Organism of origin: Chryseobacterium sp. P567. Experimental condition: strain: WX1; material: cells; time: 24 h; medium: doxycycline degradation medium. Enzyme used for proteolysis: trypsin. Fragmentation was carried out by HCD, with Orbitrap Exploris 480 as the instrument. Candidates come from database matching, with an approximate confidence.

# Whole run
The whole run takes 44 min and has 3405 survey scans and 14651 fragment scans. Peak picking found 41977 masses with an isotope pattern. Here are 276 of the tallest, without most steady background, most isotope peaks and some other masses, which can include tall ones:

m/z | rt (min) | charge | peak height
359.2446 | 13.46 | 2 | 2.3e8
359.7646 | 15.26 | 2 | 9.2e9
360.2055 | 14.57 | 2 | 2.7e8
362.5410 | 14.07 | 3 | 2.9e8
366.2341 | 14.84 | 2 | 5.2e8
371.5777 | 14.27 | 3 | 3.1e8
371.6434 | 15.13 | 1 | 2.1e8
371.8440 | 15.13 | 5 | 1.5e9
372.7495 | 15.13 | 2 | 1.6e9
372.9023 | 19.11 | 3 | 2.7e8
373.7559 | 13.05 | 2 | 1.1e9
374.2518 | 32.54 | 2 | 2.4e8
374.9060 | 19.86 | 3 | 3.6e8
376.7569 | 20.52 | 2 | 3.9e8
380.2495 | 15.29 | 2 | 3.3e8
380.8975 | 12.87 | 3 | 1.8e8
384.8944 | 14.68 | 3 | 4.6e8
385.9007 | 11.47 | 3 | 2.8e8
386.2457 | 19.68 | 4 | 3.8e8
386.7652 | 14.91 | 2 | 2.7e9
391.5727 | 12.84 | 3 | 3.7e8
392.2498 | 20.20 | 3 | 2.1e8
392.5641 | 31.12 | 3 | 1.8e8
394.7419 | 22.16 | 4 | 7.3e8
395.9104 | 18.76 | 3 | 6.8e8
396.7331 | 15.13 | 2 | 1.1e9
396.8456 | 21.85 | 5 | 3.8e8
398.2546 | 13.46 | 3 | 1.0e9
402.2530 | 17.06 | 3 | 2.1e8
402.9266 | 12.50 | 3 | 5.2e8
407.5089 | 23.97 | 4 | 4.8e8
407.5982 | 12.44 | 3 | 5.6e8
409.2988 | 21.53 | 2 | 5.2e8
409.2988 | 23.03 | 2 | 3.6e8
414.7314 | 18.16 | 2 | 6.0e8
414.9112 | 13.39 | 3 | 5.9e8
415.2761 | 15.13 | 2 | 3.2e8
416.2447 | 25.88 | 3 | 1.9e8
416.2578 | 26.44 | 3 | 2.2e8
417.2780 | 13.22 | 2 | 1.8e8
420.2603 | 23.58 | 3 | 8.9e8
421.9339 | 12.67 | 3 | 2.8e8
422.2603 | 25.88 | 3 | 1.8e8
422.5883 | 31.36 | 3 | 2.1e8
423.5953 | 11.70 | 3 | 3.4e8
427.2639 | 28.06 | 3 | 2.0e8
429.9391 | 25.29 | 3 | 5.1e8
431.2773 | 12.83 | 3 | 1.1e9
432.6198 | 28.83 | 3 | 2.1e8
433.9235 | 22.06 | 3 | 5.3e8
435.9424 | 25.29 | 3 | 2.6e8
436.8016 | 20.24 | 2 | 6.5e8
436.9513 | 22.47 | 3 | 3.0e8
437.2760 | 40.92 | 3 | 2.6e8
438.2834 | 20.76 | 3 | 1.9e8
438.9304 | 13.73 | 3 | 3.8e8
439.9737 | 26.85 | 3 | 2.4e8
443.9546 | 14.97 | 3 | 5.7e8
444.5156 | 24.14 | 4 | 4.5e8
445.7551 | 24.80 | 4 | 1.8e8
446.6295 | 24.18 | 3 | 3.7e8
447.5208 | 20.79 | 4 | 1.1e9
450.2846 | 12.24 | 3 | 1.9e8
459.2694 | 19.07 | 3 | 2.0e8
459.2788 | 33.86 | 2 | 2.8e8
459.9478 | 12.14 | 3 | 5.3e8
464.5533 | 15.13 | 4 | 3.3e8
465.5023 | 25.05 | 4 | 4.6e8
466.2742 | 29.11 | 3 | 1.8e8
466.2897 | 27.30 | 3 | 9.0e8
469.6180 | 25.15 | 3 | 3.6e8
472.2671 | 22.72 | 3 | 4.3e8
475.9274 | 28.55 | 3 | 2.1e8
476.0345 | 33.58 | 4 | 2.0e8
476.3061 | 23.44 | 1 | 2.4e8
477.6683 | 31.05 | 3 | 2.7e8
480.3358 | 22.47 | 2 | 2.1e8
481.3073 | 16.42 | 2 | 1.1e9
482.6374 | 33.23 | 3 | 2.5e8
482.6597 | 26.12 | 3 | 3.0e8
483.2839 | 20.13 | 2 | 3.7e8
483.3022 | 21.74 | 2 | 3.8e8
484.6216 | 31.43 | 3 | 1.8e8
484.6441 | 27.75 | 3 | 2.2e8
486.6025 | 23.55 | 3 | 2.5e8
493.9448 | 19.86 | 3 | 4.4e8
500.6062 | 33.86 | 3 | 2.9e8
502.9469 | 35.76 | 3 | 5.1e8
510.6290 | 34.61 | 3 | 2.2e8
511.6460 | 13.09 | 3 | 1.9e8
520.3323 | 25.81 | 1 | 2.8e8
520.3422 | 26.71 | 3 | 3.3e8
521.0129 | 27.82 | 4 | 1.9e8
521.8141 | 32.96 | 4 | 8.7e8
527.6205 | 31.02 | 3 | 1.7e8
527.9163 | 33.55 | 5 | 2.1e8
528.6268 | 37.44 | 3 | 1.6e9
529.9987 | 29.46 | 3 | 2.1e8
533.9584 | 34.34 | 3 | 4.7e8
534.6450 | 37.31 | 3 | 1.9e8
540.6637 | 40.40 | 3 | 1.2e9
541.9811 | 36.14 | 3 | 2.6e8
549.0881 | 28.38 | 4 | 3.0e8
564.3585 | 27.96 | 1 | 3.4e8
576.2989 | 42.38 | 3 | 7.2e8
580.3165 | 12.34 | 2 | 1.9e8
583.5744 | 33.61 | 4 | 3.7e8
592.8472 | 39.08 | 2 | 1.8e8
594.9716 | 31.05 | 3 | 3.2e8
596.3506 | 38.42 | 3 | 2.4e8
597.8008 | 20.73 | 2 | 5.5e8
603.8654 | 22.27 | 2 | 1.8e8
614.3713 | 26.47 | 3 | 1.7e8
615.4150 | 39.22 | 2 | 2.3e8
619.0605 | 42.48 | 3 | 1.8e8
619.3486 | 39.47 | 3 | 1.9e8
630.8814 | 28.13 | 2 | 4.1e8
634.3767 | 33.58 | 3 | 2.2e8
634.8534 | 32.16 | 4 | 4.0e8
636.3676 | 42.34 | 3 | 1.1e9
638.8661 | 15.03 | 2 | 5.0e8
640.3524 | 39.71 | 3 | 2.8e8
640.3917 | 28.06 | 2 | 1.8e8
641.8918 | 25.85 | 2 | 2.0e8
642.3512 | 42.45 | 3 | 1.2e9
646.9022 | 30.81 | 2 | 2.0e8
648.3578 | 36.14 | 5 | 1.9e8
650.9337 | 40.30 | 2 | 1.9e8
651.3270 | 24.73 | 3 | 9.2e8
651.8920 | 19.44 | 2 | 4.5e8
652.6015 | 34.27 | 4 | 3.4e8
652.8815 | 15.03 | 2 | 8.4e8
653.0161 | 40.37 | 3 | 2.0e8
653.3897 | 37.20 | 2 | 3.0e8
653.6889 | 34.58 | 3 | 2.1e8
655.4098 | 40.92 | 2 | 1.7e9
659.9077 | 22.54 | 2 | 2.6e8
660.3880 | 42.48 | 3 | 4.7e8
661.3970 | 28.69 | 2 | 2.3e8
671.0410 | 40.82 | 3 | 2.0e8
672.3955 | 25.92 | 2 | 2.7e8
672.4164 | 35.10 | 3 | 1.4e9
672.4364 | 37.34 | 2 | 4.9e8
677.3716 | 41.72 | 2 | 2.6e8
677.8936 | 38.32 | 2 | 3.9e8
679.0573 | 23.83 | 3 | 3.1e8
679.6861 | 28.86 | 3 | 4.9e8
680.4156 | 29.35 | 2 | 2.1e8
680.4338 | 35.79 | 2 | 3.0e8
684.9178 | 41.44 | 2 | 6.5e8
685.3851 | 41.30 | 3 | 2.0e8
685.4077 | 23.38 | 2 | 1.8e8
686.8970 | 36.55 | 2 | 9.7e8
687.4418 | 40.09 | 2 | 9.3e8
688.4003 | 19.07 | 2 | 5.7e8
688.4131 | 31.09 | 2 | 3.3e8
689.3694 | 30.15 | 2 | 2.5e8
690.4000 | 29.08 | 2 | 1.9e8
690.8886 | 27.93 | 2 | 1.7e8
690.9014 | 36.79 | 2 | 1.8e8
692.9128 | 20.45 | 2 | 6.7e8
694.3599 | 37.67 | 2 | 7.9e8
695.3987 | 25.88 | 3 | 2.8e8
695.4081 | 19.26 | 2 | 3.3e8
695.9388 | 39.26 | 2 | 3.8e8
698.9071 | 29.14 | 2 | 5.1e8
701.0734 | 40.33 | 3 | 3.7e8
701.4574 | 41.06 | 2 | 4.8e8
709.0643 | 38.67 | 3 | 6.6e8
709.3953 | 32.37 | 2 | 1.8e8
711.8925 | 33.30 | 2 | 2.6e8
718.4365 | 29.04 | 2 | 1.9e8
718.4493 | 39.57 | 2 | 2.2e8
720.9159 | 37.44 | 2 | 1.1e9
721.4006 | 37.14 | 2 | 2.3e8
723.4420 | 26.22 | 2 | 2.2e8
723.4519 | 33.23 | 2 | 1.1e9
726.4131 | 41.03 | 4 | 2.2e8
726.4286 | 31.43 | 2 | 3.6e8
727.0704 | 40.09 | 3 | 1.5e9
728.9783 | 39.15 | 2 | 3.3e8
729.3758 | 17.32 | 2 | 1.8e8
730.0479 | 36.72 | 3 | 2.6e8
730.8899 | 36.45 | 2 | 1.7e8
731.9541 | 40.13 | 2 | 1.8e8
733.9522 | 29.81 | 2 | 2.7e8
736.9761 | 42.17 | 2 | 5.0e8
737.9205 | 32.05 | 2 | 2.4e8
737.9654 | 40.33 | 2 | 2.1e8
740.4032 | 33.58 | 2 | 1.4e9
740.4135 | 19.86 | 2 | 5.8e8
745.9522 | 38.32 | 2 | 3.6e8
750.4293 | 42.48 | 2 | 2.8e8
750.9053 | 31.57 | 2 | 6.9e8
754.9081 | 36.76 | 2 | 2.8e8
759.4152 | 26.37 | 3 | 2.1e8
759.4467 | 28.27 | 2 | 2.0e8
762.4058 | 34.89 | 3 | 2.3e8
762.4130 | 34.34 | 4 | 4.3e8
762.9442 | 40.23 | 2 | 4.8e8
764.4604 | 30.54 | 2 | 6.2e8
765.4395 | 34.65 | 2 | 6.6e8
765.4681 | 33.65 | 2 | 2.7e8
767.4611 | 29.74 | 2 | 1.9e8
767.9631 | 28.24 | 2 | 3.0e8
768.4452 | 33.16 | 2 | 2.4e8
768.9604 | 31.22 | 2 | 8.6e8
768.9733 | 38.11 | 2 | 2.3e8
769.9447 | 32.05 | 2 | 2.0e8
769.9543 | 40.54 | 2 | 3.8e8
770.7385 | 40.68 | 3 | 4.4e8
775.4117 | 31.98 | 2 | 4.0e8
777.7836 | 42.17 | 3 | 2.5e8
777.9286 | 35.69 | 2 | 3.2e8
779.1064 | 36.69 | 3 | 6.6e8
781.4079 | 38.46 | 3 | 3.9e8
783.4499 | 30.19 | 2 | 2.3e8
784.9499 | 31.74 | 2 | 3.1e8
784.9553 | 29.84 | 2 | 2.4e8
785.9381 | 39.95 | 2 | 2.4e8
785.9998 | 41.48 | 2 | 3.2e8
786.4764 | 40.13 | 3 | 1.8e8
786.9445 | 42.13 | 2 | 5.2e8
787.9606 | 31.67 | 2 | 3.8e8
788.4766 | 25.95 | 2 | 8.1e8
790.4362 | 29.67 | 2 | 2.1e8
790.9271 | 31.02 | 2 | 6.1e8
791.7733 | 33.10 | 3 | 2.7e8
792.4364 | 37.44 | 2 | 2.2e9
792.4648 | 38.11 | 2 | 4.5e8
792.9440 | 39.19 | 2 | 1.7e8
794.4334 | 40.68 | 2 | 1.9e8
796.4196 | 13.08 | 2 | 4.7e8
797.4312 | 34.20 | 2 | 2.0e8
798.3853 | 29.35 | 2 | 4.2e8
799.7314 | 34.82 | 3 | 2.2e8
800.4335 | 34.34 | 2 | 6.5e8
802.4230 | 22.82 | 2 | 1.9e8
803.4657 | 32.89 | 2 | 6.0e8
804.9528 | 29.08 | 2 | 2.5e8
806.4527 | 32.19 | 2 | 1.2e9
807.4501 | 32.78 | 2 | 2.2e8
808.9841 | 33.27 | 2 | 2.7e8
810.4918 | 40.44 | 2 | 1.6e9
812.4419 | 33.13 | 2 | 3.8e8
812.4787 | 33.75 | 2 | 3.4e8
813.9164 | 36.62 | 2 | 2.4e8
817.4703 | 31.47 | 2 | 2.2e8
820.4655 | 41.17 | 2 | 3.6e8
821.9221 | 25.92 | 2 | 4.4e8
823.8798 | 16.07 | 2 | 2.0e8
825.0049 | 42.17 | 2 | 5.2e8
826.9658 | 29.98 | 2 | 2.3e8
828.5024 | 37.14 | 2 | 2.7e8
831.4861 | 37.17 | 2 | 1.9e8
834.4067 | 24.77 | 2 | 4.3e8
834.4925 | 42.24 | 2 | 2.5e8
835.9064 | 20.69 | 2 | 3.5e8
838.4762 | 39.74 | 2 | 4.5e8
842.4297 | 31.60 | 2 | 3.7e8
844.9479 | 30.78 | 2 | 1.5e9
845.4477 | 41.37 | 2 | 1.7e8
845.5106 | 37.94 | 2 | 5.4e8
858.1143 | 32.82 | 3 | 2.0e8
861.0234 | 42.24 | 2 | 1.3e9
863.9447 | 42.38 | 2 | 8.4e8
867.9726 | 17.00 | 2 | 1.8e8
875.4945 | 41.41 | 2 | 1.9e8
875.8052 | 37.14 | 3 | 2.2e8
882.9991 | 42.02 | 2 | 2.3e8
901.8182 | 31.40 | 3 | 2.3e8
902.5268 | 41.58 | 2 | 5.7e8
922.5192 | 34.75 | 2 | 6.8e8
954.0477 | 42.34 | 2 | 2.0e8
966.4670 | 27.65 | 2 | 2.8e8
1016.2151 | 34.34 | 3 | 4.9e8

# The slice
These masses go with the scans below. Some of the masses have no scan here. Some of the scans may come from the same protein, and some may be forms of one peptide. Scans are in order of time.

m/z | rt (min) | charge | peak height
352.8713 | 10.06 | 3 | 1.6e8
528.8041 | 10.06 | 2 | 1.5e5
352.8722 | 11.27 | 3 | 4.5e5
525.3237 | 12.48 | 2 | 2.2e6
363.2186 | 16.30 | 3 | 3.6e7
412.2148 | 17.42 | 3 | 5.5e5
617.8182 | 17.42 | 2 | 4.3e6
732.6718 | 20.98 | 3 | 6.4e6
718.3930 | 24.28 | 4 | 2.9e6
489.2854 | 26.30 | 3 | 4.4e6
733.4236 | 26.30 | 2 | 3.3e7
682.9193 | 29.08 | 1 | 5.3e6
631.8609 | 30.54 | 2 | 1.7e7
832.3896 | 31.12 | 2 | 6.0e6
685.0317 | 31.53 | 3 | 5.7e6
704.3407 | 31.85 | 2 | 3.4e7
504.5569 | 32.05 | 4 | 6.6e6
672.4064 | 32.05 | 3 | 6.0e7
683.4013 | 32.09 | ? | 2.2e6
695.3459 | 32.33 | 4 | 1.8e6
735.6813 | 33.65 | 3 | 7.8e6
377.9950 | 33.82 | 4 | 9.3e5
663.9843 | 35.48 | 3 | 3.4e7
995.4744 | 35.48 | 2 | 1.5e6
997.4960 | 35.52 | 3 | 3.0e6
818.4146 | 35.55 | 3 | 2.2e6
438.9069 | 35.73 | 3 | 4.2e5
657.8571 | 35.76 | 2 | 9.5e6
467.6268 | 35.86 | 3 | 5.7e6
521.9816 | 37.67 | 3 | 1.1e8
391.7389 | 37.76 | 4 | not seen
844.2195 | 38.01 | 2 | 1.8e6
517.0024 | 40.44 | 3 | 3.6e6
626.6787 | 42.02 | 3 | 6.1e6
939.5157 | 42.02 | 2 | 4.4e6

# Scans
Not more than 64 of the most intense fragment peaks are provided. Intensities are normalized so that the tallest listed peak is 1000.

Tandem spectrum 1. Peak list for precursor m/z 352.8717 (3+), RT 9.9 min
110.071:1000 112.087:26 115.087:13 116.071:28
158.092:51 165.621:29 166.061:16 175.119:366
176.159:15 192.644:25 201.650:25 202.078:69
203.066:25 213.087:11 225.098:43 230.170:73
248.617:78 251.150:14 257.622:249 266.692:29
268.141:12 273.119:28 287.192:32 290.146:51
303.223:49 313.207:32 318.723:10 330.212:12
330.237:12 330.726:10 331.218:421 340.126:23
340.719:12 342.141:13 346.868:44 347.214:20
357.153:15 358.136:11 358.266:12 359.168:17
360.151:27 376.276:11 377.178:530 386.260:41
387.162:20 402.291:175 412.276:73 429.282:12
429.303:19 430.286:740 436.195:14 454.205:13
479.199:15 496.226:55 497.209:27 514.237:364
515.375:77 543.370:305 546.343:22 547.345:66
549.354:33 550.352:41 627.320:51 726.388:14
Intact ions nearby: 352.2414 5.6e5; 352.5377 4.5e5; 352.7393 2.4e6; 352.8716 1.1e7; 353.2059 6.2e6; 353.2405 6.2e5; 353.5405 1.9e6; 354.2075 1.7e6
Peak identities: H immonium (110.071); R-NH3 immonium (112.087); y1-NH3+ (158.092); y1+ (175.119); internal-SD (203.066); internal-HS (225.098); tag ion (230.170); y4-H2O++ (248.617); internal-IH (251.150); y4++ (257.622); y2-NH3+ (273.119); y2+ (290.146); a1+ (303.223); b1+ (331.218); internal-HSD (340.126); b4++ (340.719); precursor-H2O+++ (346.868); y3-H2O+ (359.168); y3-NH3+ (360.151); y3+ (377.178); a2+ (402.291); b2-H2O+ (412.276); b2+ (430.286); y4-H2O+ (496.226); y4-NH3+ (497.209); y4+ (514.237); a3+ (515.375); b3+ (543.370); y5+ (627.320); y6+ (726.388)
Candidate peptides:
- [TMT6plex]-TVIHSDR (confidence 99%)

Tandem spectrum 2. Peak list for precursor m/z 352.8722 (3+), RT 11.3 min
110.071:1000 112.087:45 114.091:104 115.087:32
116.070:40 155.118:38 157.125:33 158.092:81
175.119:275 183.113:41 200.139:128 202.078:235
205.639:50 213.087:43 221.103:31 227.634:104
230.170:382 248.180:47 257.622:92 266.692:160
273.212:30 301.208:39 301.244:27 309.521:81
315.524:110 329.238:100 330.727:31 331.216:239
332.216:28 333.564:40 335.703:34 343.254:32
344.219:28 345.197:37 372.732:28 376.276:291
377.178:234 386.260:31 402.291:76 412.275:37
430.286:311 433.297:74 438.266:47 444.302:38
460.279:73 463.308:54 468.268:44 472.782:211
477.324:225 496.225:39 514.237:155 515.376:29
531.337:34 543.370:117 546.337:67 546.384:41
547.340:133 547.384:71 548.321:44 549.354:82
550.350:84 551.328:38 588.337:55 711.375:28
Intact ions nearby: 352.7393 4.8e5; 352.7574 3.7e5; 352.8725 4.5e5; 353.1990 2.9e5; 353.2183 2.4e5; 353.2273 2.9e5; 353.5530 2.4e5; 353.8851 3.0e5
Same precursor as scan 1. Shared peaks include that scan's b1+, b2+, b3+, y1+, y3+, y4+ and y4++.
Peak identities: H immonium (110.071); R-NH3 immonium (112.087); y1-NH3+ (158.092); y1+ (175.119); tag ion (230.170); y4++ (257.622); b1+ (331.216); y3+ (377.178); a2+ (402.291); b2-H2O+ (412.275); b2+ (430.286); y4-H2O+ (496.225); y4+ (514.237); a3+ (515.376); b3+ (543.370)
Candidate peptides:
- [TMT6plex]-TVIHSDR (confidence 95%)

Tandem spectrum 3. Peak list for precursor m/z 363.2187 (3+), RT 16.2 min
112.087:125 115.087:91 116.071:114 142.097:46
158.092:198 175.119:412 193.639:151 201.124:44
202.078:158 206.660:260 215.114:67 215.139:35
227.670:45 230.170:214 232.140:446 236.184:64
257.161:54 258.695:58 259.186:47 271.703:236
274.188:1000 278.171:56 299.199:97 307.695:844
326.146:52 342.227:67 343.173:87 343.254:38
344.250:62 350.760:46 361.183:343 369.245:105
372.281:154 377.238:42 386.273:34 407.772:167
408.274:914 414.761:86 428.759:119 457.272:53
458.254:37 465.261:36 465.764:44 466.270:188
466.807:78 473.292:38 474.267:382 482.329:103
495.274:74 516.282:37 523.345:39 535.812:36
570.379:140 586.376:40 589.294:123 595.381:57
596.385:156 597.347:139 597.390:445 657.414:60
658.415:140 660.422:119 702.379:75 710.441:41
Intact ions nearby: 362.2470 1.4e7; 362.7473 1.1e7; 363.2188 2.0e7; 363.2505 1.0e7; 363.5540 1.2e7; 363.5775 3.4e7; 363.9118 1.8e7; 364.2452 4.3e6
Peak identities: R-NH3 immonium (112.087); y1-NH3+ (158.092); y1+ (175.119); b1++ (193.639); y2-NH3+ (215.114); tag ion (230.170); y2+ (232.140); b3++ (307.695); y3-H2O+ (343.173); y3+ (361.183); b1+ (386.273); b5++ (428.759); b6++ (457.272); y4+ (474.267); b2-NH3+ (482.329); y5+ (589.294); y6+ (702.379); b4-NH3+ (710.441)
Candidate peptides:
- [TMT6plex]-RIDIEGR (confidence 99%)

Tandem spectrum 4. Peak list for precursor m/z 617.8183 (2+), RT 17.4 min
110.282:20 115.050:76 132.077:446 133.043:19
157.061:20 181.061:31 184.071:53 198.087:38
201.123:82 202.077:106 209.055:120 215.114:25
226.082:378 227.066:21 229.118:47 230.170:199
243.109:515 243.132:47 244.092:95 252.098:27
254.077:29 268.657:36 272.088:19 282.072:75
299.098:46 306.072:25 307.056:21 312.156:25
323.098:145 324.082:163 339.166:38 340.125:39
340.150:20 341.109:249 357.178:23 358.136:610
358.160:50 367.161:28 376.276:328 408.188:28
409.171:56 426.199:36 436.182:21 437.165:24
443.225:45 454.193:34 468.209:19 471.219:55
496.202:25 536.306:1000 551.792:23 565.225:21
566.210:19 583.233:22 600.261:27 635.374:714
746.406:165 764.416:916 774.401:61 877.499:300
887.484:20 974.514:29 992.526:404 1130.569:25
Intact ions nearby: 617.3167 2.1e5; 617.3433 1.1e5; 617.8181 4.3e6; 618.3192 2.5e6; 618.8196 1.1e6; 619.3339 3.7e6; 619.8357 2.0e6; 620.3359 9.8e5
Peak identities: C(cam) immonium (133.043); internal-DI-CO (201.123); a2+ (215.114); b2-NH3+ (226.082); internal-DI (229.118); tag ion (230.170); b2+ (243.109); internal-IE (243.132); internal-QD (244.092); b3-H2O+ (340.125); internal-DIE-H2O (340.150); b3-NH3+ (341.109); internal-QDI (357.178); b3+ (358.136); internal-DIE (358.160); y1+ (376.276); a4+ (443.225); b4-NH3+ (454.193); b4+ (471.219); y2+ (536.306); y7-H2O++ (551.792); b5-NH3+ (583.233); b5+ (600.261); y3+ (635.374); y4-H2O+ (746.406); y4+ (764.416); y5+ (877.499); y6-H2O+ (974.514); y6+ (992.526)
Candidate peptides:
- NQDIEVC[Carbamidomethyl]K[TMT6plex] (confidence 99%)

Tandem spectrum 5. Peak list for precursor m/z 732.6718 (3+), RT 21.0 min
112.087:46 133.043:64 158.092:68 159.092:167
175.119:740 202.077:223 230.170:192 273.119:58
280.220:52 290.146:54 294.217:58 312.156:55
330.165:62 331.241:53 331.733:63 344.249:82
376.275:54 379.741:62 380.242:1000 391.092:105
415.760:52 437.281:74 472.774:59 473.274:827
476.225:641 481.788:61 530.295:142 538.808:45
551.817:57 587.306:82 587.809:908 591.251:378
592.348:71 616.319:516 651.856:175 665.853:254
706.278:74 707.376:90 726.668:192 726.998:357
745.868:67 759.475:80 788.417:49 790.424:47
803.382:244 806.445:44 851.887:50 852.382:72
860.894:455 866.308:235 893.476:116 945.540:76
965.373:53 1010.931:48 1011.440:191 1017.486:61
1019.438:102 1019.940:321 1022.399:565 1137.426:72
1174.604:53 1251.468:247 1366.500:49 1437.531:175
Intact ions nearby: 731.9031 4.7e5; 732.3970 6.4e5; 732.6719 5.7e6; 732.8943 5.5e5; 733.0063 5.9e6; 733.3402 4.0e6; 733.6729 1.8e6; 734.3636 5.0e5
Peak identities: R-NH3 immonium (112.087); C(cam) immonium (133.043); y1-NH3+ (158.092); W immonium (159.092); y1+ (175.119); tag ion (230.170); y2-NH3+ (273.119); y2+ (290.146); b1++ (294.217); b3++ (380.242); internal-C[Carbamidomethyl]DD (391.092); b4++ (415.760); b5++ (473.274); y3+ (476.225); b6++ (530.295); b7++ (587.809); y4+ (591.251); b8++ (616.319); b9++ (665.853); y5+ (706.278); precursor-H2O+++ (726.668); precursor-NH3+++ (726.998); b10++ (745.868); b3+ (759.475); b11++ (803.382); b12-H2O++ (851.887); b12-NH3++ (852.382); b12++ (860.894); y6+ (866.308); b5+ (945.540); y7+ (965.373); b14++ (1011.440); y8+ (1022.399); y9+ (1137.426); b7+ (1174.604); y10+ (1251.468); y11+ (1366.500); y12+ (1437.531)
Candidate peptides:
- [TMT6plex]-K[TMT6plex]GDADNDGVC[Carbamidomethyl]DDWDR (confidence 99%)

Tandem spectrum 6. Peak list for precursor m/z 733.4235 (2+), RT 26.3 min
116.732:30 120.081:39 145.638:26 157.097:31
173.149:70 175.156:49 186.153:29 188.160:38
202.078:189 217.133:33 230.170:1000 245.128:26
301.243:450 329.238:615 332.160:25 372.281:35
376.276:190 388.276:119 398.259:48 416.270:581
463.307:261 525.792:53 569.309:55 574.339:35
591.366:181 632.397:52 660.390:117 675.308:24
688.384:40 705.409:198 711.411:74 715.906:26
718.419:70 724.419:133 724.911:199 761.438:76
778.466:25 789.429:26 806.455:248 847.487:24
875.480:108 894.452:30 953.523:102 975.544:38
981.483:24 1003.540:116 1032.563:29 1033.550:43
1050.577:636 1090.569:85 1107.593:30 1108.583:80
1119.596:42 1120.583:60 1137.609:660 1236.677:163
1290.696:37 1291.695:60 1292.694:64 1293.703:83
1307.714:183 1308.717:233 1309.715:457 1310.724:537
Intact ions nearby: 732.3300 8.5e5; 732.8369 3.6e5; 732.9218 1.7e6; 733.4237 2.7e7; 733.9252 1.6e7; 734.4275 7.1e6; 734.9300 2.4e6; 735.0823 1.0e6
Peak identities: F immonium (120.081); internal-PF-CO (217.133); tag ion (230.170); internal-PF (245.128); a1+ (301.243); b1+ (329.238); internal-SPF (332.160); y1+ (376.276); a2+ (388.276); b2-H2O+ (398.259); b2+ (416.270); y2+ (463.307); y7++ (525.792); y8++ (569.309); y3-NH3+ (574.339); y3+ (591.366); a4+ (632.397); b4+ (660.390); internal-PFTNQS (675.308); y4-NH3+ (688.384); y4+ (705.409); precursor-H2O++ (724.419); precursor-NH3++ (724.911); b5+ (761.438); y5-NH3+ (789.429); y5+ (806.455); a6+ (847.487); b6+ (875.480); y6+ (953.523); a7+ (975.544); b7+ (1003.540); y7-H2O+ (1032.563); y7-NH3+ (1033.550); y7+ (1050.577); b8+ (1090.569); y8-H2O+ (1119.596); y8-NH3+ (1120.583); y8+ (1137.609)
Candidate peptides:
- [TMT6plex]-VSPFTNQSK[TMT6plex] (confidence 99%)

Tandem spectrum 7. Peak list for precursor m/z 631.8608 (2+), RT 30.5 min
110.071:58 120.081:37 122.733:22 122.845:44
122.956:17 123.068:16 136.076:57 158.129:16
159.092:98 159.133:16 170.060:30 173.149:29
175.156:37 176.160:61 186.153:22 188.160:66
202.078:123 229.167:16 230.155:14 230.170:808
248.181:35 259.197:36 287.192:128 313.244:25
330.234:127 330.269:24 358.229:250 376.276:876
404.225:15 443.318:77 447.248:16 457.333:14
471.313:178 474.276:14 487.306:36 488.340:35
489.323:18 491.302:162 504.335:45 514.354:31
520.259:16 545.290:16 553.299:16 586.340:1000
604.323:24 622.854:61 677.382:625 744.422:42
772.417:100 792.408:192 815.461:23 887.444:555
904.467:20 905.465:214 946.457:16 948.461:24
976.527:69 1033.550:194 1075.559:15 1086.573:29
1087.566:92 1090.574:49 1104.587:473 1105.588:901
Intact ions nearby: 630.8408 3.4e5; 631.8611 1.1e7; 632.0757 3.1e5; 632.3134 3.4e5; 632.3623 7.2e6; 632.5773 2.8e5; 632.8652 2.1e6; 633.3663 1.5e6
Peak identities: W immonium (159.092); tag ion (230.170); a1+ (259.197); b1+ (287.192); a2+ (330.234); b2+ (358.229); y1+ (376.276); a3+ (443.318); b3+ (471.313); y2-NH3+ (474.276); y2+ (491.302); b4+ (586.340); precursor-H2O++ (622.854); y3+ (677.382); a5+ (744.422); b5+ (772.417); y4+ (792.408); b6+ (887.444); y6+ (976.527)
Candidate peptides:
- [TMT6plex]-GALDWDK[TMT6plex] (confidence 99%)

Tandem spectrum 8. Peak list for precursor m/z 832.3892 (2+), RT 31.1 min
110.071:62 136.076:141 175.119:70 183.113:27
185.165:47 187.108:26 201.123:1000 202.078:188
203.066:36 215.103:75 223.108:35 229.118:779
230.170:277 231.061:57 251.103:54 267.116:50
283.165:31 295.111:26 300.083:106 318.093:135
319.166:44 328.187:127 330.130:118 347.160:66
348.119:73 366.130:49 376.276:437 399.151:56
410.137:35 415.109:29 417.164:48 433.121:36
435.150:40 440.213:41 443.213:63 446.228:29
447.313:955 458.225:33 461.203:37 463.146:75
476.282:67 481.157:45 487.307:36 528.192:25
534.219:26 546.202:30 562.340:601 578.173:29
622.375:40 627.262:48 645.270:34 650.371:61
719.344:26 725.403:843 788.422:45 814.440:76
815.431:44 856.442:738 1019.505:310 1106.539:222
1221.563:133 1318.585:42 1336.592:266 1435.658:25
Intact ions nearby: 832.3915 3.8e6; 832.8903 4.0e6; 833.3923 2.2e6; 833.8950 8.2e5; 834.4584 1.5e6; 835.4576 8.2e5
Peak identities: Y immonium (136.076); internal-VD-CO (187.108); a2+ (201.123); internal-DS (203.066); internal-VD (215.103); internal-SY-CO (223.108); b2+ (229.118); tag ion (230.170); internal-DD (231.061); internal-SY (251.103); internal-YM-CO (267.116); internal-YM (295.111); internal-DDS-H2O (300.083); internal-DDS (318.093); b3+ (328.187); internal-VDD (330.130); internal-DSY-H2O (348.119); internal-DSY (366.130); y1+ (376.276); internal-MYD (410.137); internal-VDDS (417.164); b4+ (443.213); y2+ (447.313); internal-DDSY (481.157); y3+ (562.340); b6-H2O+ (627.262); b6+ (645.270); y4+ (725.403); y5+ (856.442); y6+ (1019.505); y7+ (1106.539); y8+ (1221.563); y9-H2O+ (1318.585); y9+ (1336.592); y10+ (1435.658)
Candidate peptides:
- DLVDDSYMYDAK[TMT6plex] (confidence 99%)

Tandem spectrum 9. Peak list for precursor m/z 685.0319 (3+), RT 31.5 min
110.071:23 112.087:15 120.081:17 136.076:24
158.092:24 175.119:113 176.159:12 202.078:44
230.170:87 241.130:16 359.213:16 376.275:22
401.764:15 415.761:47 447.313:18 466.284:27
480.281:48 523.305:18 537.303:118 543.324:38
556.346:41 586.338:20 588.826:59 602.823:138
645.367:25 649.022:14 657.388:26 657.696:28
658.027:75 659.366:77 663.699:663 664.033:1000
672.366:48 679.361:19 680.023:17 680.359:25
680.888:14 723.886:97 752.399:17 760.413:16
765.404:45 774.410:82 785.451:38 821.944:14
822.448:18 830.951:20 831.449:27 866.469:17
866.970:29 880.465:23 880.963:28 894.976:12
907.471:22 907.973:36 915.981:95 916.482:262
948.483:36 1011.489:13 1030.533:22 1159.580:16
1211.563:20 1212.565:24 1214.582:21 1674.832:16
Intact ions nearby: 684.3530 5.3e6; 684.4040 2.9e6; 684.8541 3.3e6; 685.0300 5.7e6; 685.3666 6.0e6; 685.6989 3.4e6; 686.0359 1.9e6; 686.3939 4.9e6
Peak identities: R-NH3 immonium (112.087); y1-NH3+ (158.092); y1+ (175.119); tag ion (230.170); b4++ (415.761); b5++ (480.281); b6++ (537.303); y5-CH4SO+ (543.324); b7++ (602.823); b8++ (659.366); precursor-CH4SO+++ (663.699); precursor-CH4SO+++ 13C (664.033); y6-CH4SO+ (672.366); precursor-NH3+++ (679.361); b9++ (723.886); b10-H2O++ (765.404); b10++ (774.410); y7-CH4SO+ (785.451); b11-H2O++ (821.944); b11-H2O++ 13C (822.448); b11++ (830.951); b11++ 13C (831.449); b12++ (866.469); b12++ 13C (866.970); y9-CH4SO+ (1030.533); y10-CH4SO+ (1159.580)
Candidate peptides:
- [TMT6plex]-GK[TMT6plex]GEENMIETLAM[Oxidation]R (confidence 99%)

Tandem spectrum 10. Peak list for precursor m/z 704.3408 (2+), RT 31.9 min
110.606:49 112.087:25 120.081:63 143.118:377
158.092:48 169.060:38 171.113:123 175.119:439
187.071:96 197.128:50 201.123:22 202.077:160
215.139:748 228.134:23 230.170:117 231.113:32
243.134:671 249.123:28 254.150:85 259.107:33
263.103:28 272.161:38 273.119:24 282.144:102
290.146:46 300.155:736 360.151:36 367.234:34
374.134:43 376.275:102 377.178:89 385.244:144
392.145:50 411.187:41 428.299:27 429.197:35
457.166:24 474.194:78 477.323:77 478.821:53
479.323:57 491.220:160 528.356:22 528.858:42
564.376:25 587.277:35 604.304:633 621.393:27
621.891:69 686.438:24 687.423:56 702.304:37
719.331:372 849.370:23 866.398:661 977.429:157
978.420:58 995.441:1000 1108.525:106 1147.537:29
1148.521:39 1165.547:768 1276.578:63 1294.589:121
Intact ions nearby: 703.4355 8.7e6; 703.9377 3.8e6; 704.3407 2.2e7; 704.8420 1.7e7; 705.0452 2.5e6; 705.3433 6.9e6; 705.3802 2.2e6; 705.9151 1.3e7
Peak identities: R-NH3 immonium (112.087); F immonium (120.081); internal-GI-CO (143.118); y1-NH3+ (158.092); internal-EG-H2O (169.060); internal-GI (171.113); y1+ (175.119); internal-EG (187.071); a2+ (215.139); internal-LN (228.134); b2+ (243.134); internal-FD (263.103); a3+ (272.161); y2-NH3+ (273.119); b3-H2O+ (282.144); y2+ (290.146); b3+ (300.155); y3-NH3+ (360.151); internal-EFD-H2O (374.134); y3+ (377.178); internal-EFD (392.145); internal-EGIE (429.197); y4-NH3+ (474.194); y4+ (491.220); y5-NH3+ (587.277); y5+ (604.304); y6-NH3+ (702.304); y6+ (719.331); y7-NH3+ (849.370); y7+ (866.398); y8-H2O+ (977.429); y8-NH3+ (978.420); y8+ (995.441); y9+ (1108.525); y10-H2O+ (1147.537); y10-NH3+ (1148.521); y10+ (1165.547); y11-H2O+ (1276.578); y11+ (1294.589)
Candidate peptides:
- LEGIEFDLNSDR (confidence 99%)

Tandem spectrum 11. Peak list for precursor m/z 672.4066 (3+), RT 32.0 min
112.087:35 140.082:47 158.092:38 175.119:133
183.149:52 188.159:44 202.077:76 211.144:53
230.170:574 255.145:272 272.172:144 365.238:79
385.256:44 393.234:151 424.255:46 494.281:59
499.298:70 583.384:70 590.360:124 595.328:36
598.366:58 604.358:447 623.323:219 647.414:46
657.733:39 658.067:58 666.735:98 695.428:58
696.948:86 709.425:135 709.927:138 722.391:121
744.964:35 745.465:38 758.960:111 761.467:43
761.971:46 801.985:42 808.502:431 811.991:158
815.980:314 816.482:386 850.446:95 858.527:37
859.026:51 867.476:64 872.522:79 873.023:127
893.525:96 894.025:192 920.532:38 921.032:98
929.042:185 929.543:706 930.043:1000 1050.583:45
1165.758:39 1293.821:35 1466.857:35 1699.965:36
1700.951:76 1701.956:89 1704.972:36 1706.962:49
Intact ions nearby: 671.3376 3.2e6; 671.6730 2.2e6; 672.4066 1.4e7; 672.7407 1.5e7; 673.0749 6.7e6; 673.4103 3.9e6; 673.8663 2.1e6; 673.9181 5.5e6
Peak identities: R-NH3 immonium (112.087); y1-NH3+ (158.092); y1+ (175.119); internal-PL-CO (183.149); internal-PL (211.144); tag ion (230.170); y2-NH3+ (255.145); y2+ (272.172); a1+ (365.238); y3+ (385.256); b1+ (393.234); internal-PLVN (424.255); b2+ (494.281); y4+ (499.298); y8++ (583.384); a3+ (595.328); y5+ (598.366); b6++ (604.358); b3+ (623.323); y9++ (647.414); precursor-NH3+++ (666.735); y10++ (696.948); b8++ (709.425); b8++ 13C (709.927); b4+ (722.391); b9++ (758.960); y11++ (761.467); y11++ 13C (761.971); y7+ (808.502); y12++ (811.991); b10++ (815.980); b10++ 13C (816.482); b5+ (850.446); b11++ (872.522); b11++ 13C (873.023); y8+ (1165.758); y9+ (1293.821)
Candidate peptides:
- [TMT6plex]-YTEVQK[TMT6plex]PLVNLPR (confidence 99%)

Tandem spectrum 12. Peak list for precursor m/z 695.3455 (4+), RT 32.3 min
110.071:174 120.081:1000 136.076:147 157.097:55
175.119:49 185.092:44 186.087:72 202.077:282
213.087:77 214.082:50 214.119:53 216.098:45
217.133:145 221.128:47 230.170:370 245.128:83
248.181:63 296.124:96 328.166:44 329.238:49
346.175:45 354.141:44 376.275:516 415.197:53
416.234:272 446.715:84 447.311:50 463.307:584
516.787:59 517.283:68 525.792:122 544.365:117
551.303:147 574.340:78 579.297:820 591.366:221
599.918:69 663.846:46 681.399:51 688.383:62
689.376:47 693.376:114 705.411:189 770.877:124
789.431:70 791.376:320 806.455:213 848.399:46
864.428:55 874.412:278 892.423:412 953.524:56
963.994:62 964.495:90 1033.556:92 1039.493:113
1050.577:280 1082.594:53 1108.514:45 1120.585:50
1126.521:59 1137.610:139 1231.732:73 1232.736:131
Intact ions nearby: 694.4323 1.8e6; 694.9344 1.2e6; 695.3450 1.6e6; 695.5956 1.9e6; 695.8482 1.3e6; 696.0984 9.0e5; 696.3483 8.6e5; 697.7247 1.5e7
Compared with scan 6, the neutral mass is about 1312.52 Da heavier. Recurring here: scan 6's y2+, y3+, y4+, y5+, y6+, y7+, y7++ and y8+.
Peak identities: F immonium (120.081); Y immonium (136.076); internal-SP-CO (157.097); internal-SP (185.092); internal-AN (186.087); internal-PN[Deamidated] (213.087); internal-NV (214.119); internal-TN (216.098); internal-PF-CO (217.133); tag ion (230.170); internal-PF (245.128); internal-PFT-H2O (328.166); internal-PFT (346.175); y1+ (376.275); b2+ (416.234); y2+ (463.307); y7-H2O++ (516.787); y7-NH3++ (517.283); y7++ (525.792); a3+ (551.303); y3-NH3+ (574.340); b3+ (579.297); y3+ (591.366); y4-NH3+ (688.383); y4+ (705.411); y5-NH3+ (789.431); b5+ (791.376); y5+ (806.455); a6+ (864.428); b6-H2O+ (874.412); b6+ (892.423); y6+ (953.524); y7-NH3+ (1033.556); b7+ (1039.493); y7+ (1050.577); b8-H2O+ (1108.514); y8-NH3+ (1120.585); b8+ (1126.521); y8+ (1137.610)
Candidate peptides:
- [TMT6plex]-GEYPN[Deamidated]TFSSGSANVSPFTNQSK[TMT6plex] (confidence 98%)

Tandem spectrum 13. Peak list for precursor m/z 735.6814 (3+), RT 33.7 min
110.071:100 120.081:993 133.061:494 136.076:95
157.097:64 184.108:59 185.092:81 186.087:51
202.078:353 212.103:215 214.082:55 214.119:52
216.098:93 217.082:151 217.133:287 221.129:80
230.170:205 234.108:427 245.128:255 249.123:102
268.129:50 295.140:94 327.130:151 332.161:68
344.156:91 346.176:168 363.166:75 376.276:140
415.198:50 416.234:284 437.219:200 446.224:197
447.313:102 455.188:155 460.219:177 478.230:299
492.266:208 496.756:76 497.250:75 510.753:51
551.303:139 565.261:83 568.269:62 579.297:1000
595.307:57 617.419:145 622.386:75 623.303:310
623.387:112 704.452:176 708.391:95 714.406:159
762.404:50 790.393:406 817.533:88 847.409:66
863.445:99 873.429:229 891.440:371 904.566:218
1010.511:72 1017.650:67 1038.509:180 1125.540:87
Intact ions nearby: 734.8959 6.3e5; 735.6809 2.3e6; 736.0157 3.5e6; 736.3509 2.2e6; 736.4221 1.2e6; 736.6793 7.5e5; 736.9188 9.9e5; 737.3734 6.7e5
Peak identities: F immonium (120.081); y1+ (133.061); Y immonium (136.076); internal-SP-CO (157.097); internal-PN-CO (184.108); internal-SP (185.092); internal-AN (186.087); internal-PN (212.103); internal-NV (214.119); y2-H2O+ (216.098); y2-NH3+ (217.082); internal-PF-CO (217.133); internal-TF-CO (221.129); tag ion (230.170); y2+ (234.108); internal-PF (245.128); internal-TF (249.123); internal-SPF (332.161); internal-PFT (346.176); y3-H2O+ (363.166); b2+ (416.234); y4-H2O+ (460.219); y4+ (478.230); a3+ (551.303); y5+ (565.261); b3+ (579.297); b5+ (790.393); a6+ (863.445); b6-H2O+ (873.429); b6+ (891.440); a7+ (1010.511); b7+ (1038.509); b8+ (1125.540)
Candidate peptides:
- [TMT6plex]-GEYPNTFSSGSANVSPFTN (confidence 99%)

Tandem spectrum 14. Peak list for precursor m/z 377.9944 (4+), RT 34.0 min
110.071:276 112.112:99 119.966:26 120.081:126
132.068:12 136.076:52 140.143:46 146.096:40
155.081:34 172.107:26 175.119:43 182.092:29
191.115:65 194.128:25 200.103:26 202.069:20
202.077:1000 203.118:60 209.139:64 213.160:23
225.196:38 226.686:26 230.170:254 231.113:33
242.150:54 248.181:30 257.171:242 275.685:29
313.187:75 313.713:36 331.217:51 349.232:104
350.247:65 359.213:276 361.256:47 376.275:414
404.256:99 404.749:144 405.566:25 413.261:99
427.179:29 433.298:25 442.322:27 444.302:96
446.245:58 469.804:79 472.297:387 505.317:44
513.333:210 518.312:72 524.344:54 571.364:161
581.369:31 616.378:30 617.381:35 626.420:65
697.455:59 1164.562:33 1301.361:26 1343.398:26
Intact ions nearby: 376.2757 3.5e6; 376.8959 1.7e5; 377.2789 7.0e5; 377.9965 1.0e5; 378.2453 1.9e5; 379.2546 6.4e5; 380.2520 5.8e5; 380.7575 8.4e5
Peak identities: H immonium (110.071); internal-QA-CO (172.107); internal-QA (200.103); internal-LV (213.160); tag ion (230.170); internal-IQ (242.150); y2++ (257.171); internal-IQA (313.187); y3++ (313.713); a1+ (331.217); y4++ (349.232); b1+ (359.213); y1+ (376.275); y5-NH3++ (404.749); y5++ (413.261); a2+ (444.302); y6++ (469.804); b2+ (472.297); y2+ (513.333); b3+ (571.364); y3+ (626.420); y4+ (697.455)
Candidate peptides:
- [TMT6plex]-ELVIQALHK[TMT6plex] (confidence 99%)

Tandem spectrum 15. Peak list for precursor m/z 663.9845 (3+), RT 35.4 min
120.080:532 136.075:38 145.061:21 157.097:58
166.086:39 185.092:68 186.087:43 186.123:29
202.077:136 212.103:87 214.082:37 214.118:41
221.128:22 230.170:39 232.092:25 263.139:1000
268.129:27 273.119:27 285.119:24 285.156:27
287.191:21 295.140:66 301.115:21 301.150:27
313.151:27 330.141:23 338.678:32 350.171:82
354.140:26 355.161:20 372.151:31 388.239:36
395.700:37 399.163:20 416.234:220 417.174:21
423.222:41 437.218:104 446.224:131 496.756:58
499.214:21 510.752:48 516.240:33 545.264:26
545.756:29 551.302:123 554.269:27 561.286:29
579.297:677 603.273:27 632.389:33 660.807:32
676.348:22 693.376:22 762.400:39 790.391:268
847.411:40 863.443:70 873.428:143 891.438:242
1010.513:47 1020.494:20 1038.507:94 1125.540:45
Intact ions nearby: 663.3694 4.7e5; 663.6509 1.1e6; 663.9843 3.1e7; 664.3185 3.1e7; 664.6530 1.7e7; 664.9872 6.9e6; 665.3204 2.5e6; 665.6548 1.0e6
Against scan 13, the neutral mass is about 215.09 Da lighter. Shared peaks include scan 13's b2+, b3+, b5+, b6+, b7+ and b8+. Moved by the same mass: scan 13's y4+ to 263.139 (y2+ here), y5+ to 350.171 (y3+ here).
Peak identities: F immonium (120.080); Y immonium (136.075); internal-SG (145.061); internal-SP-CO (157.097); y1+ (166.086); internal-SP (185.092); internal-AN (186.087); internal-NV-CO (186.123); internal-PN (212.103); internal-SSG-H2O (214.082); internal-NV (214.118); tag ion (230.170); internal-SSG (232.092); y2+ (263.139); internal-SAN (273.119); internal-ANV (285.156); b1+ (287.191); internal-PNT-H2O (295.140); internal-NVS (301.150); internal-PNT (313.151); internal-GSAN (330.141); y3+ (350.171); a2+ (388.239); b2+ (416.234); a3+ (551.302); b3-H2O+ (561.286); b3+ (579.297); b4+ (676.348); a5+ (762.400); b5+ (790.391); a6+ (863.443); b6-H2O+ (873.428); b6+ (891.438); a7+ (1010.513); b7-H2O+ (1020.494); b7+ (1038.507); b8+ (1125.540)
Candidate peptides:
- [TMT6plex]-GEYPNTFSSGSANVSPF (confidence 99%)

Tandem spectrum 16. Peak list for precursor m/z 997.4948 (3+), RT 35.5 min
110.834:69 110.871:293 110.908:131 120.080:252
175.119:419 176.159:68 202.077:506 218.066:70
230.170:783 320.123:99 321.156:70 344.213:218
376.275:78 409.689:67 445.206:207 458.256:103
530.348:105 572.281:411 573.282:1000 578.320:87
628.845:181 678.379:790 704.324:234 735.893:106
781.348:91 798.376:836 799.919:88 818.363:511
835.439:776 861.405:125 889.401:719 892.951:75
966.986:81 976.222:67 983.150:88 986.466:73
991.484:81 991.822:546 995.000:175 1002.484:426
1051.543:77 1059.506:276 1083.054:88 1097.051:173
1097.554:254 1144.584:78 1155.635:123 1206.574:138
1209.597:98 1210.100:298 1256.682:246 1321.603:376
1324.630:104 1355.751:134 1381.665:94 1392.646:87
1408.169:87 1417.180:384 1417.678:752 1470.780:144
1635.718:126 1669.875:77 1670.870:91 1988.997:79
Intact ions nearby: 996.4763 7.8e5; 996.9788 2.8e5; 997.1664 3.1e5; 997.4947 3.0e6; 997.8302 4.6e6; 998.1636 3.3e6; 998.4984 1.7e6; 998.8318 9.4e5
Peak identities: F immonium (120.080); y1+ (175.119); tag ion (230.170); internal-GFD (320.123); y2-NH3+ (321.156); b1+ (344.213); b2+ (458.256); y4+ (572.281); b3+ (573.282); y7++ (578.320); y8++ (628.845); y9++ (678.379); b4+ (704.324); y10++ (735.893); y6-NH3+ (781.348); y6+ (798.376); y11++ (799.919); b5+ (818.363); y12++ (835.439); a6+ (861.405); b6+ (889.401); y13++ (892.951); precursor-H2O+++ (991.484); precursor-NH3+++ (991.822); y15++ (995.000); b7+ (1002.484); y16++ (1051.543); b8+ (1059.506); b16++ (1097.051); b16++ 13C (1097.554); y7+ (1155.635); b9+ (1206.574); y19++ (1209.597); b18++ (1210.100); y8+ (1256.682); b10+ (1321.603); y9+ (1355.751); b11+ (1392.646); y10+ (1470.780); b13+ (1635.718); y12+ (1669.875); y12+ 13C (1670.870); y15+ (1988.997)
Candidate peptides:
- [TMT6plex]-NNDMNALGFDAQDVTK[TMT6plex]PESFYR (confidence 99%)

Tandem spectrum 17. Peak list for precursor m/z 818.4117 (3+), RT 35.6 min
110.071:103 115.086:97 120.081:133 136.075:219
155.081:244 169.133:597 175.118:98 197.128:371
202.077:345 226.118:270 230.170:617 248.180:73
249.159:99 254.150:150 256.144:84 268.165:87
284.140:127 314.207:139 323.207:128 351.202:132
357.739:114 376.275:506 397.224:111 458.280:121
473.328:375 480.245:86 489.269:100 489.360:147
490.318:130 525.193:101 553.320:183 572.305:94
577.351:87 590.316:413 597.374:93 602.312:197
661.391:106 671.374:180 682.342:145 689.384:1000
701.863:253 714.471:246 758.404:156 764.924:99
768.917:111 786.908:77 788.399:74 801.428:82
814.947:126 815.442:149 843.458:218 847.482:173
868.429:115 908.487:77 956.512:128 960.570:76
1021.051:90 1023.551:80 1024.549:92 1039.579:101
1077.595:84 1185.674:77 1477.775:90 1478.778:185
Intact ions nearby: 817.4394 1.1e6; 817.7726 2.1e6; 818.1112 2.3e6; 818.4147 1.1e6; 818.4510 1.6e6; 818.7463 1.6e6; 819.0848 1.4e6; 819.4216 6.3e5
Peak identities: tag ion (230.170); y3+ (314.207); b2+ (489.269); b3-H2O+ (572.305); b3+ (590.316); a4+ (661.391); b4-H2O+ (671.374); b4+ (689.384); b6+ (843.458); b8+ (1039.579)
Candidate peptides:
- [TMT6plex]-C[Carbamidomethyl]VTVPGPVENNGC[Carbamidomethyl]PVATTGPVV (confidence 80%)
- other (confidence 20%)

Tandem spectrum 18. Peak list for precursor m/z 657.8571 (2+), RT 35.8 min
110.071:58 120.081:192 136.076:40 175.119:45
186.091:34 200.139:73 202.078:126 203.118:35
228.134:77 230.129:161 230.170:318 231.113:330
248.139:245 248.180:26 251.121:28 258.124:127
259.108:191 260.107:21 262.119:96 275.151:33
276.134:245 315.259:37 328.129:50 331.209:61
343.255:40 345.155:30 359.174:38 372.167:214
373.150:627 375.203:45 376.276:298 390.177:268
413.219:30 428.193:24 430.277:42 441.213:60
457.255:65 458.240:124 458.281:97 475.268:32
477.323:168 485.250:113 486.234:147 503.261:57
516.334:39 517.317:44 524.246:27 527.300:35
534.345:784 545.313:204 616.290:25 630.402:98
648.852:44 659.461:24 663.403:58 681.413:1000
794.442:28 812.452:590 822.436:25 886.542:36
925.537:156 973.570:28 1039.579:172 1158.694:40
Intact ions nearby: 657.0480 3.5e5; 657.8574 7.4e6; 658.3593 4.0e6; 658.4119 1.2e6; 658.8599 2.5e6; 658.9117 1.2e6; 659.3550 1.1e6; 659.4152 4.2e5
Peak identities: F immonium (120.081); internal-NL-CO (200.139); internal-NL (228.134); tag ion (230.170); a2+ (248.139); b2-H2O+ (258.124); b2-NH3+ (259.108); internal-FN (262.119); b2+ (276.134); internal-NLM (359.174); b3-H2O+ (372.167); b3-NH3+ (373.150); internal-FNL (375.203); y1+ (376.276); b3+ (390.177); a4+ (475.268); y2+ (477.323); b4-H2O+ (485.250); b4-NH3+ (486.234); b4+ (503.261); y3-H2O+ (516.334); y3-NH3+ (517.317); y3+ (534.345); b5-H2O+ (616.290); precursor-H2O++ (648.852); y4-H2O+ (663.403); y4+ (681.413); y5-H2O+ (794.442); y5+ (812.452); y6+ (925.537); y7+ (1039.579)
Candidate peptides:
- QFNLMFGTK[TMT6plex] (confidence 99%)

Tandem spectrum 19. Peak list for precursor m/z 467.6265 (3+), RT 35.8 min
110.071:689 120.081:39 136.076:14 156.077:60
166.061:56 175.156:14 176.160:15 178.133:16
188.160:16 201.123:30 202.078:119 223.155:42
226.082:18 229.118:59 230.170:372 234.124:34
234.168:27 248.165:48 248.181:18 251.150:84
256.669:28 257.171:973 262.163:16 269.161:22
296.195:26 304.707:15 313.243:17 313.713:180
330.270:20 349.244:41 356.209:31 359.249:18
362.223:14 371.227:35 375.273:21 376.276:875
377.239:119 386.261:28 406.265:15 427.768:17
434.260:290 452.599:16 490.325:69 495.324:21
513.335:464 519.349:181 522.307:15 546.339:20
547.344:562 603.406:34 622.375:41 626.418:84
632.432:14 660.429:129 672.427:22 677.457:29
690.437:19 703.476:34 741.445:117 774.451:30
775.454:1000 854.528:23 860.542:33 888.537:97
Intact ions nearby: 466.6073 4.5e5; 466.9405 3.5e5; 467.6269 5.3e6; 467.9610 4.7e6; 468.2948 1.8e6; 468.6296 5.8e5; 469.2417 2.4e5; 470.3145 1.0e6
Peak identities: H immonium (110.071); F immonium (120.081); internal-ID-CO (201.123); internal-LH-CO (223.155); internal-ID (229.118); tag ion (230.170); internal-LH (251.150); y2++ (257.171); y3++ (313.713); a1+ (349.244); y1-NH3+ (359.249); y4-H2O++ (362.223); y4++ (371.227); y1+ (376.276); b1+ (377.239); a2+ (406.265); y5++ (427.768); b2+ (434.260); y2-H2O+ (495.324); y2+ (513.335); a3+ (519.349); b3+ (547.344); y3+ (626.418); a4+ (632.432); b4+ (660.429); y4+ (741.445); b5+ (775.454); y5+ (854.528); a6+ (860.542); b6+ (888.537)
Candidate peptides:
- [TMT6plex]-FGIIDLHK[TMT6plex] (confidence 99%)

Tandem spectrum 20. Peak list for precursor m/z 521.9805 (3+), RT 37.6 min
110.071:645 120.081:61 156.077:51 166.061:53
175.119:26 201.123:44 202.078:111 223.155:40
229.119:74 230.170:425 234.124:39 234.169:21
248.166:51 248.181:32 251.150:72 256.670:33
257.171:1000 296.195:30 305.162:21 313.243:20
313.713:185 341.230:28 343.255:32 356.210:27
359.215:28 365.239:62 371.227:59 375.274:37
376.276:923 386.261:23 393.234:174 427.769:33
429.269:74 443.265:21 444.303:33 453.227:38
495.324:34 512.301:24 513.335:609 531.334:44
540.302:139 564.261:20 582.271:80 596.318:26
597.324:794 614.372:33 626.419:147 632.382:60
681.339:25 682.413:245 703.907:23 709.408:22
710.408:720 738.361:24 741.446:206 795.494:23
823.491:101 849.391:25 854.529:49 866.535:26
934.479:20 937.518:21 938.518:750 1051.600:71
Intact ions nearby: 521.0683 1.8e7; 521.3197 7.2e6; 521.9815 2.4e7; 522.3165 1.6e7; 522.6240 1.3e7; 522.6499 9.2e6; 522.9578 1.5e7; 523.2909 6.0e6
Relative to scan 19, the neutral mass is about 163.06 Da heavier. The peaks in common include scan 19's y2+, y2++, y3+, y3++, y4+, y4++, y5+ and y5++. Moved by the same mass: scan 19's b1+ to 540.302 (b2+ here), b2+ to 597.324 (b3+ here), b3+ to 710.408 (b4+ here), b4+ to 823.491 (b5+ here), b5+ to 938.518 (b6+ here).
Peak identities: H immonium (110.071); F immonium (120.081); internal-ID-CO (201.123); internal-LH-CO (223.155); internal-ID (229.119); tag ion (230.170); internal-LH (251.150); y2++ (257.171); y3++ (313.713); a1+ (365.239); y4++ (371.227); y1+ (376.276); b1+ (393.234); y5++ (427.769); y2-H2O+ (495.324); y2+ (513.335); b2+ (540.302); b3+ (597.324); y3+ (626.419); a4+ (682.413); b4+ (710.408); y4+ (741.446); a5+ (795.494); b5+ (823.491); y5+ (854.529); b6+ (938.518); b7+ (1051.600)
Candidate peptides:
- [TMT6plex]-YFGIIDLHK[TMT6plex] (confidence 99%)

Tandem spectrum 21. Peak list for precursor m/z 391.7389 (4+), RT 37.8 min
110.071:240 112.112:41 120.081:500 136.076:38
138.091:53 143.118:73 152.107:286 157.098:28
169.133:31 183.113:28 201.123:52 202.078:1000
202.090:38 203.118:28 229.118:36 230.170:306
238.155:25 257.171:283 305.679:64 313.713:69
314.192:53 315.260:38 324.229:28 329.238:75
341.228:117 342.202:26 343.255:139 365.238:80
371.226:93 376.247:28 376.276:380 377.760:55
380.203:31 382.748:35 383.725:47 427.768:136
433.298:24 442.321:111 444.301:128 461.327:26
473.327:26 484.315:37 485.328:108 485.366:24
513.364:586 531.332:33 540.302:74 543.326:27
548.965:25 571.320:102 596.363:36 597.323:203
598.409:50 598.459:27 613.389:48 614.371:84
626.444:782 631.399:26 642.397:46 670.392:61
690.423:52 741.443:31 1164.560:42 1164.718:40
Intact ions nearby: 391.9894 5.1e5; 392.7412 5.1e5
The same neutral mass as scan 20, at another charge and at about the same time. The peaks in common include that scan's b2+, b3+, y1+, y2++, y3++, y4+, y4++ and y5++.
Peak identities: H immonium (110.071); F immonium (120.081); Y immonium (136.076); tag ion (230.170); y2++ (257.171); y3++ (313.713); internal-IID (342.202); a1+ (365.238); y4++ (371.226); y1+ (376.276); y5++ (427.768); y6++ (484.315); b2+ (540.302); b3+ (597.323); y4+ (741.443)
Candidate peptides:
- [TMT6plex]-YFGIIDLHK[TMT6plex] (confidence 99%)

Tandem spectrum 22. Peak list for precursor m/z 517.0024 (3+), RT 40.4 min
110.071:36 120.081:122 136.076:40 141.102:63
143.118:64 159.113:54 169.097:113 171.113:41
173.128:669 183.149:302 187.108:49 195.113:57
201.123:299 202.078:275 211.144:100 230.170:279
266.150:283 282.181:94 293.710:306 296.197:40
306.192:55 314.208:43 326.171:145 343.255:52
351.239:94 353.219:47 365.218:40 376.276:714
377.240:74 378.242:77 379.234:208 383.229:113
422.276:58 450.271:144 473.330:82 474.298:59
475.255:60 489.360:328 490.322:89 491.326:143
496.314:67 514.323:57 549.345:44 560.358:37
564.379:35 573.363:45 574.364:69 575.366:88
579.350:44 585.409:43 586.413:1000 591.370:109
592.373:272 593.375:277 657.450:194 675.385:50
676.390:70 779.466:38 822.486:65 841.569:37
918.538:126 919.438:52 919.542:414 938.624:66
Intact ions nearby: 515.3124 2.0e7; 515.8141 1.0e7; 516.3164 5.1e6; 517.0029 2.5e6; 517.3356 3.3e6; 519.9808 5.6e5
Peak identities: internal-PA-CO (141.102); internal-PA (169.097); a2+ (173.128); internal-LP-CO (183.149); internal-PP (195.113); b2+ (201.123); internal-LP (211.144); tag ion (230.170); internal-PPA (266.150); internal-PAL (282.181); y3++ (293.710); b3-H2O+ (296.197); b3+ (314.208); internal-PALA (353.219); y1+ (376.276); internal-LPPA (379.234); b4-H2O+ (383.229); internal-PPALA (450.271); y2+ (489.360); b5-H2O+ (496.314); b5+ (514.323); y3+ (586.413); y4+ (657.450); b8+ (779.466); y6+ (841.569); y7+ (938.624)
Candidate peptides:
- TVLSLPPALAPIK[TMT6plex] (confidence 99%)

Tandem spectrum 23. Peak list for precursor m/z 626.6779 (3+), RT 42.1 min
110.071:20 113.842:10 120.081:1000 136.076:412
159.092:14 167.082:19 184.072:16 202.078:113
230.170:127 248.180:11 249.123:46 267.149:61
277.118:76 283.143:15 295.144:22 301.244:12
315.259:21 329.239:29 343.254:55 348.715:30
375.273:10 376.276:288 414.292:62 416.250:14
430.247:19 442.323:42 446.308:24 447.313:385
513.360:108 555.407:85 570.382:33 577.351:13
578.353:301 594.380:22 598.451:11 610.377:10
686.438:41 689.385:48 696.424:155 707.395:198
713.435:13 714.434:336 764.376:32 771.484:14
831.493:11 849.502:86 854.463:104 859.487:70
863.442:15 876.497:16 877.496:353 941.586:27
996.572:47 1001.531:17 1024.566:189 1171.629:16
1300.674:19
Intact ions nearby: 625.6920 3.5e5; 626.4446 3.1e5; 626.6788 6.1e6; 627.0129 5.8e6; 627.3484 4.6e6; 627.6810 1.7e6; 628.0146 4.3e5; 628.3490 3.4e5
Peak identities: F immonium (120.081); Y immonium (136.076); tag ion (230.170); internal-FE-CO (249.123); internal-FF-CO (267.149); internal-FE (277.118); internal-FF (295.144); a1+ (315.259); b1+ (343.254); y1+ (376.276); b2+ (414.292); y2+ (447.313); b3+ (513.360); b4+ (570.382); y3+ (578.353); a6+ (686.438); y4-H2O+ (689.385); b6-H2O+ (696.424); y4+ (707.395); b6+ (714.434); a7+ (849.502); y5+ (854.463); b7-H2O+ (859.487); b7+ (877.496); a8+ (996.572); y6+ (1001.531); b8+ (1024.566); b9+ (1171.629); b10+ (1300.674)
Candidate peptides:
- [TMT6plex]-IAVGGSYFFEMAK[TMT6plex] (confidence 99%)

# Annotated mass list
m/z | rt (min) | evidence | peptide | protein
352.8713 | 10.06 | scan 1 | [TMT6plex]-TVIHSDR | rnr
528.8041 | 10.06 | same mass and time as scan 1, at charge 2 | [TMT6plex]-TVIHSDR | rnr
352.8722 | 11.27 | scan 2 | [TMT6plex]-TVIHSDR | rnr
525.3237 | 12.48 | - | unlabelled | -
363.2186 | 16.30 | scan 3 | [TMT6plex]-RIDIEGR | OmpA family protein (A0A411DK60)
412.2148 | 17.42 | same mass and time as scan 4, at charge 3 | NQDIEVC[Carbamidomethyl]K[TMT6plex] | OmpA family protein (A0A411DK60)
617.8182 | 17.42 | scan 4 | NQDIEVC[Carbamidomethyl]K[TMT6plex] | OmpA family protein (A0A411DK60)
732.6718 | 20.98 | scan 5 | [TMT6plex]-K[TMT6plex]GDADNDGVC[Carbamidomethyl]DDWDR | OmpA family protein (A0A411DK60)
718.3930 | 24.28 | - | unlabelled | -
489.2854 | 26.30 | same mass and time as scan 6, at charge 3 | [TMT6plex]-VSPFTNQSK[TMT6plex] | OmpA family protein (A0A411DK60)
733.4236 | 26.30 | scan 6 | [TMT6plex]-VSPFTNQSK[TMT6plex] | OmpA family protein (A0A411DK60)
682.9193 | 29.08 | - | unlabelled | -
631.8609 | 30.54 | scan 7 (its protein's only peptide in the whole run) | [TMT6plex]-GALDWDK[TMT6plex] | nuoA (rests on one peptide)
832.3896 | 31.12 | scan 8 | DLVDDSYMYDAK[TMT6plex] | rnr
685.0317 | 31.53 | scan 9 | [TMT6plex]-GK[TMT6plex]GEENMIETLAM[Oxidation]R | rnr
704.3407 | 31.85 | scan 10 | LEGIEFDLNSDR | OmpA family protein (A0A411DK60)
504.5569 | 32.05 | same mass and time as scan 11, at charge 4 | [TMT6plex]-YTEVQK[TMT6plex]PLVNLPR | Methylmalonyl-CoA mutase (A0A411DI95)
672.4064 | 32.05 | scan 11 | [TMT6plex]-YTEVQK[TMT6plex]PLVNLPR | Methylmalonyl-CoA mutase (A0A411DI95)
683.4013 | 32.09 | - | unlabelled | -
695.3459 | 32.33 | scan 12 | [TMT6plex]-GEYPN[Deamidated]TFSSGSANVSPFTNQSK[TMT6plex] | OmpA family protein (A0A411DK60)
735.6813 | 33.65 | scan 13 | [TMT6plex]-GEYPNTFSSGSANVSPFTN | OmpA family protein (A0A411DK60)
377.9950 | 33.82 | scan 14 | [TMT6plex]-ELVIQALHK[TMT6plex] | rnr
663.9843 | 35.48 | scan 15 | [TMT6plex]-GEYPNTFSSGSANVSPF | OmpA family protein (A0A411DK60)
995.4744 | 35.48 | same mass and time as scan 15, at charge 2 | [TMT6plex]-GEYPNTFSSGSANVSPF | OmpA family protein (A0A411DK60)
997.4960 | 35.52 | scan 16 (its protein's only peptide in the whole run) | [TMT6plex]-NNDMNALGFDAQDVTK[TMT6plex]PESFYR | SanA protein (A0A411DTR2) (rests on one peptide)
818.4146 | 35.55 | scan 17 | [TMT6plex]-C[Carbamidomethyl]VTVPGPVENNGC[Carbamidomethyl]PVATTGPVV (uncertain) | OmpA family protein (A0A411DK60), if the peptide is right
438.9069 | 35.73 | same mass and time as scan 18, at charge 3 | QFNLMFGTK[TMT6plex] | glyQS
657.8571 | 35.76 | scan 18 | QFNLMFGTK[TMT6plex] | glyQS
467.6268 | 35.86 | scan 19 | [TMT6plex]-FGIIDLHK[TMT6plex] | KpsF/GutQ family sugar-phosphate isomerase (A0AAD0YU15)
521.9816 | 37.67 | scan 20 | [TMT6plex]-YFGIIDLHK[TMT6plex] | KpsF/GutQ family sugar-phosphate isomerase (A0AAD0YU15)
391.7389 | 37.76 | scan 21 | [TMT6plex]-YFGIIDLHK[TMT6plex] | KpsF/GutQ family sugar-phosphate isomerase (A0AAD0YU15)
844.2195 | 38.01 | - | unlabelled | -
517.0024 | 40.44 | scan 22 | TVLSLPPALAPIK[TMT6plex] | glyQS
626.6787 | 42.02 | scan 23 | [TMT6plex]-IAVGGSYFFEMAK[TMT6plex] | Methylmalonyl-CoA mutase (A0A411DI95)
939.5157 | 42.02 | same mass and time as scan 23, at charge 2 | [TMT6plex]-IAVGGSYFFEMAK[TMT6plex] | Methylmalonyl-CoA mutase (A0A411DI95)

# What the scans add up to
- Scans 1, 2, 8, 9 and 14: 4 peptides of Ribonuclease R (rnr, A0A411DS81, Chryseobacterium indologenes). These scans cover residues 53-61, 375-381, 531-544 and 633-644 of its 683 residues.
- Scans 3, 4, 5, 6, 10, 12, 13 and 15: 8 peptides of OmpA family protein (EU348_05925, A0A411DK60, Chryseobacterium indologenes). These scans cover residues 29-50, 212-218, 288-310 and 368-379 of its 479 residues. Scan 17 may belong here too.
- Scans 11 and 23: 2 peptides of Methylmalonyl-CoA mutase (EU348_02570, A0A411DI95, Chryseobacterium indologenes). These scans cover residues 41-53 and 183-195 of its 387 residues.
- Scans 18 and 22: 2 peptides of Glycine--tRNA ligase (glyQS, A0A1Z3W6S5, Chryseobacterium indologenes). These scans cover residues 194-202 and 401-413 of its 513 residues.
- Scans 19, 20 and 21: 2 peptides of KpsF/GutQ family sugar-phosphate isomerase (EG352_04755, A0AAD0YU15, Chryseobacterium indologenes). These scans cover residues 304-312 of its 319 residues.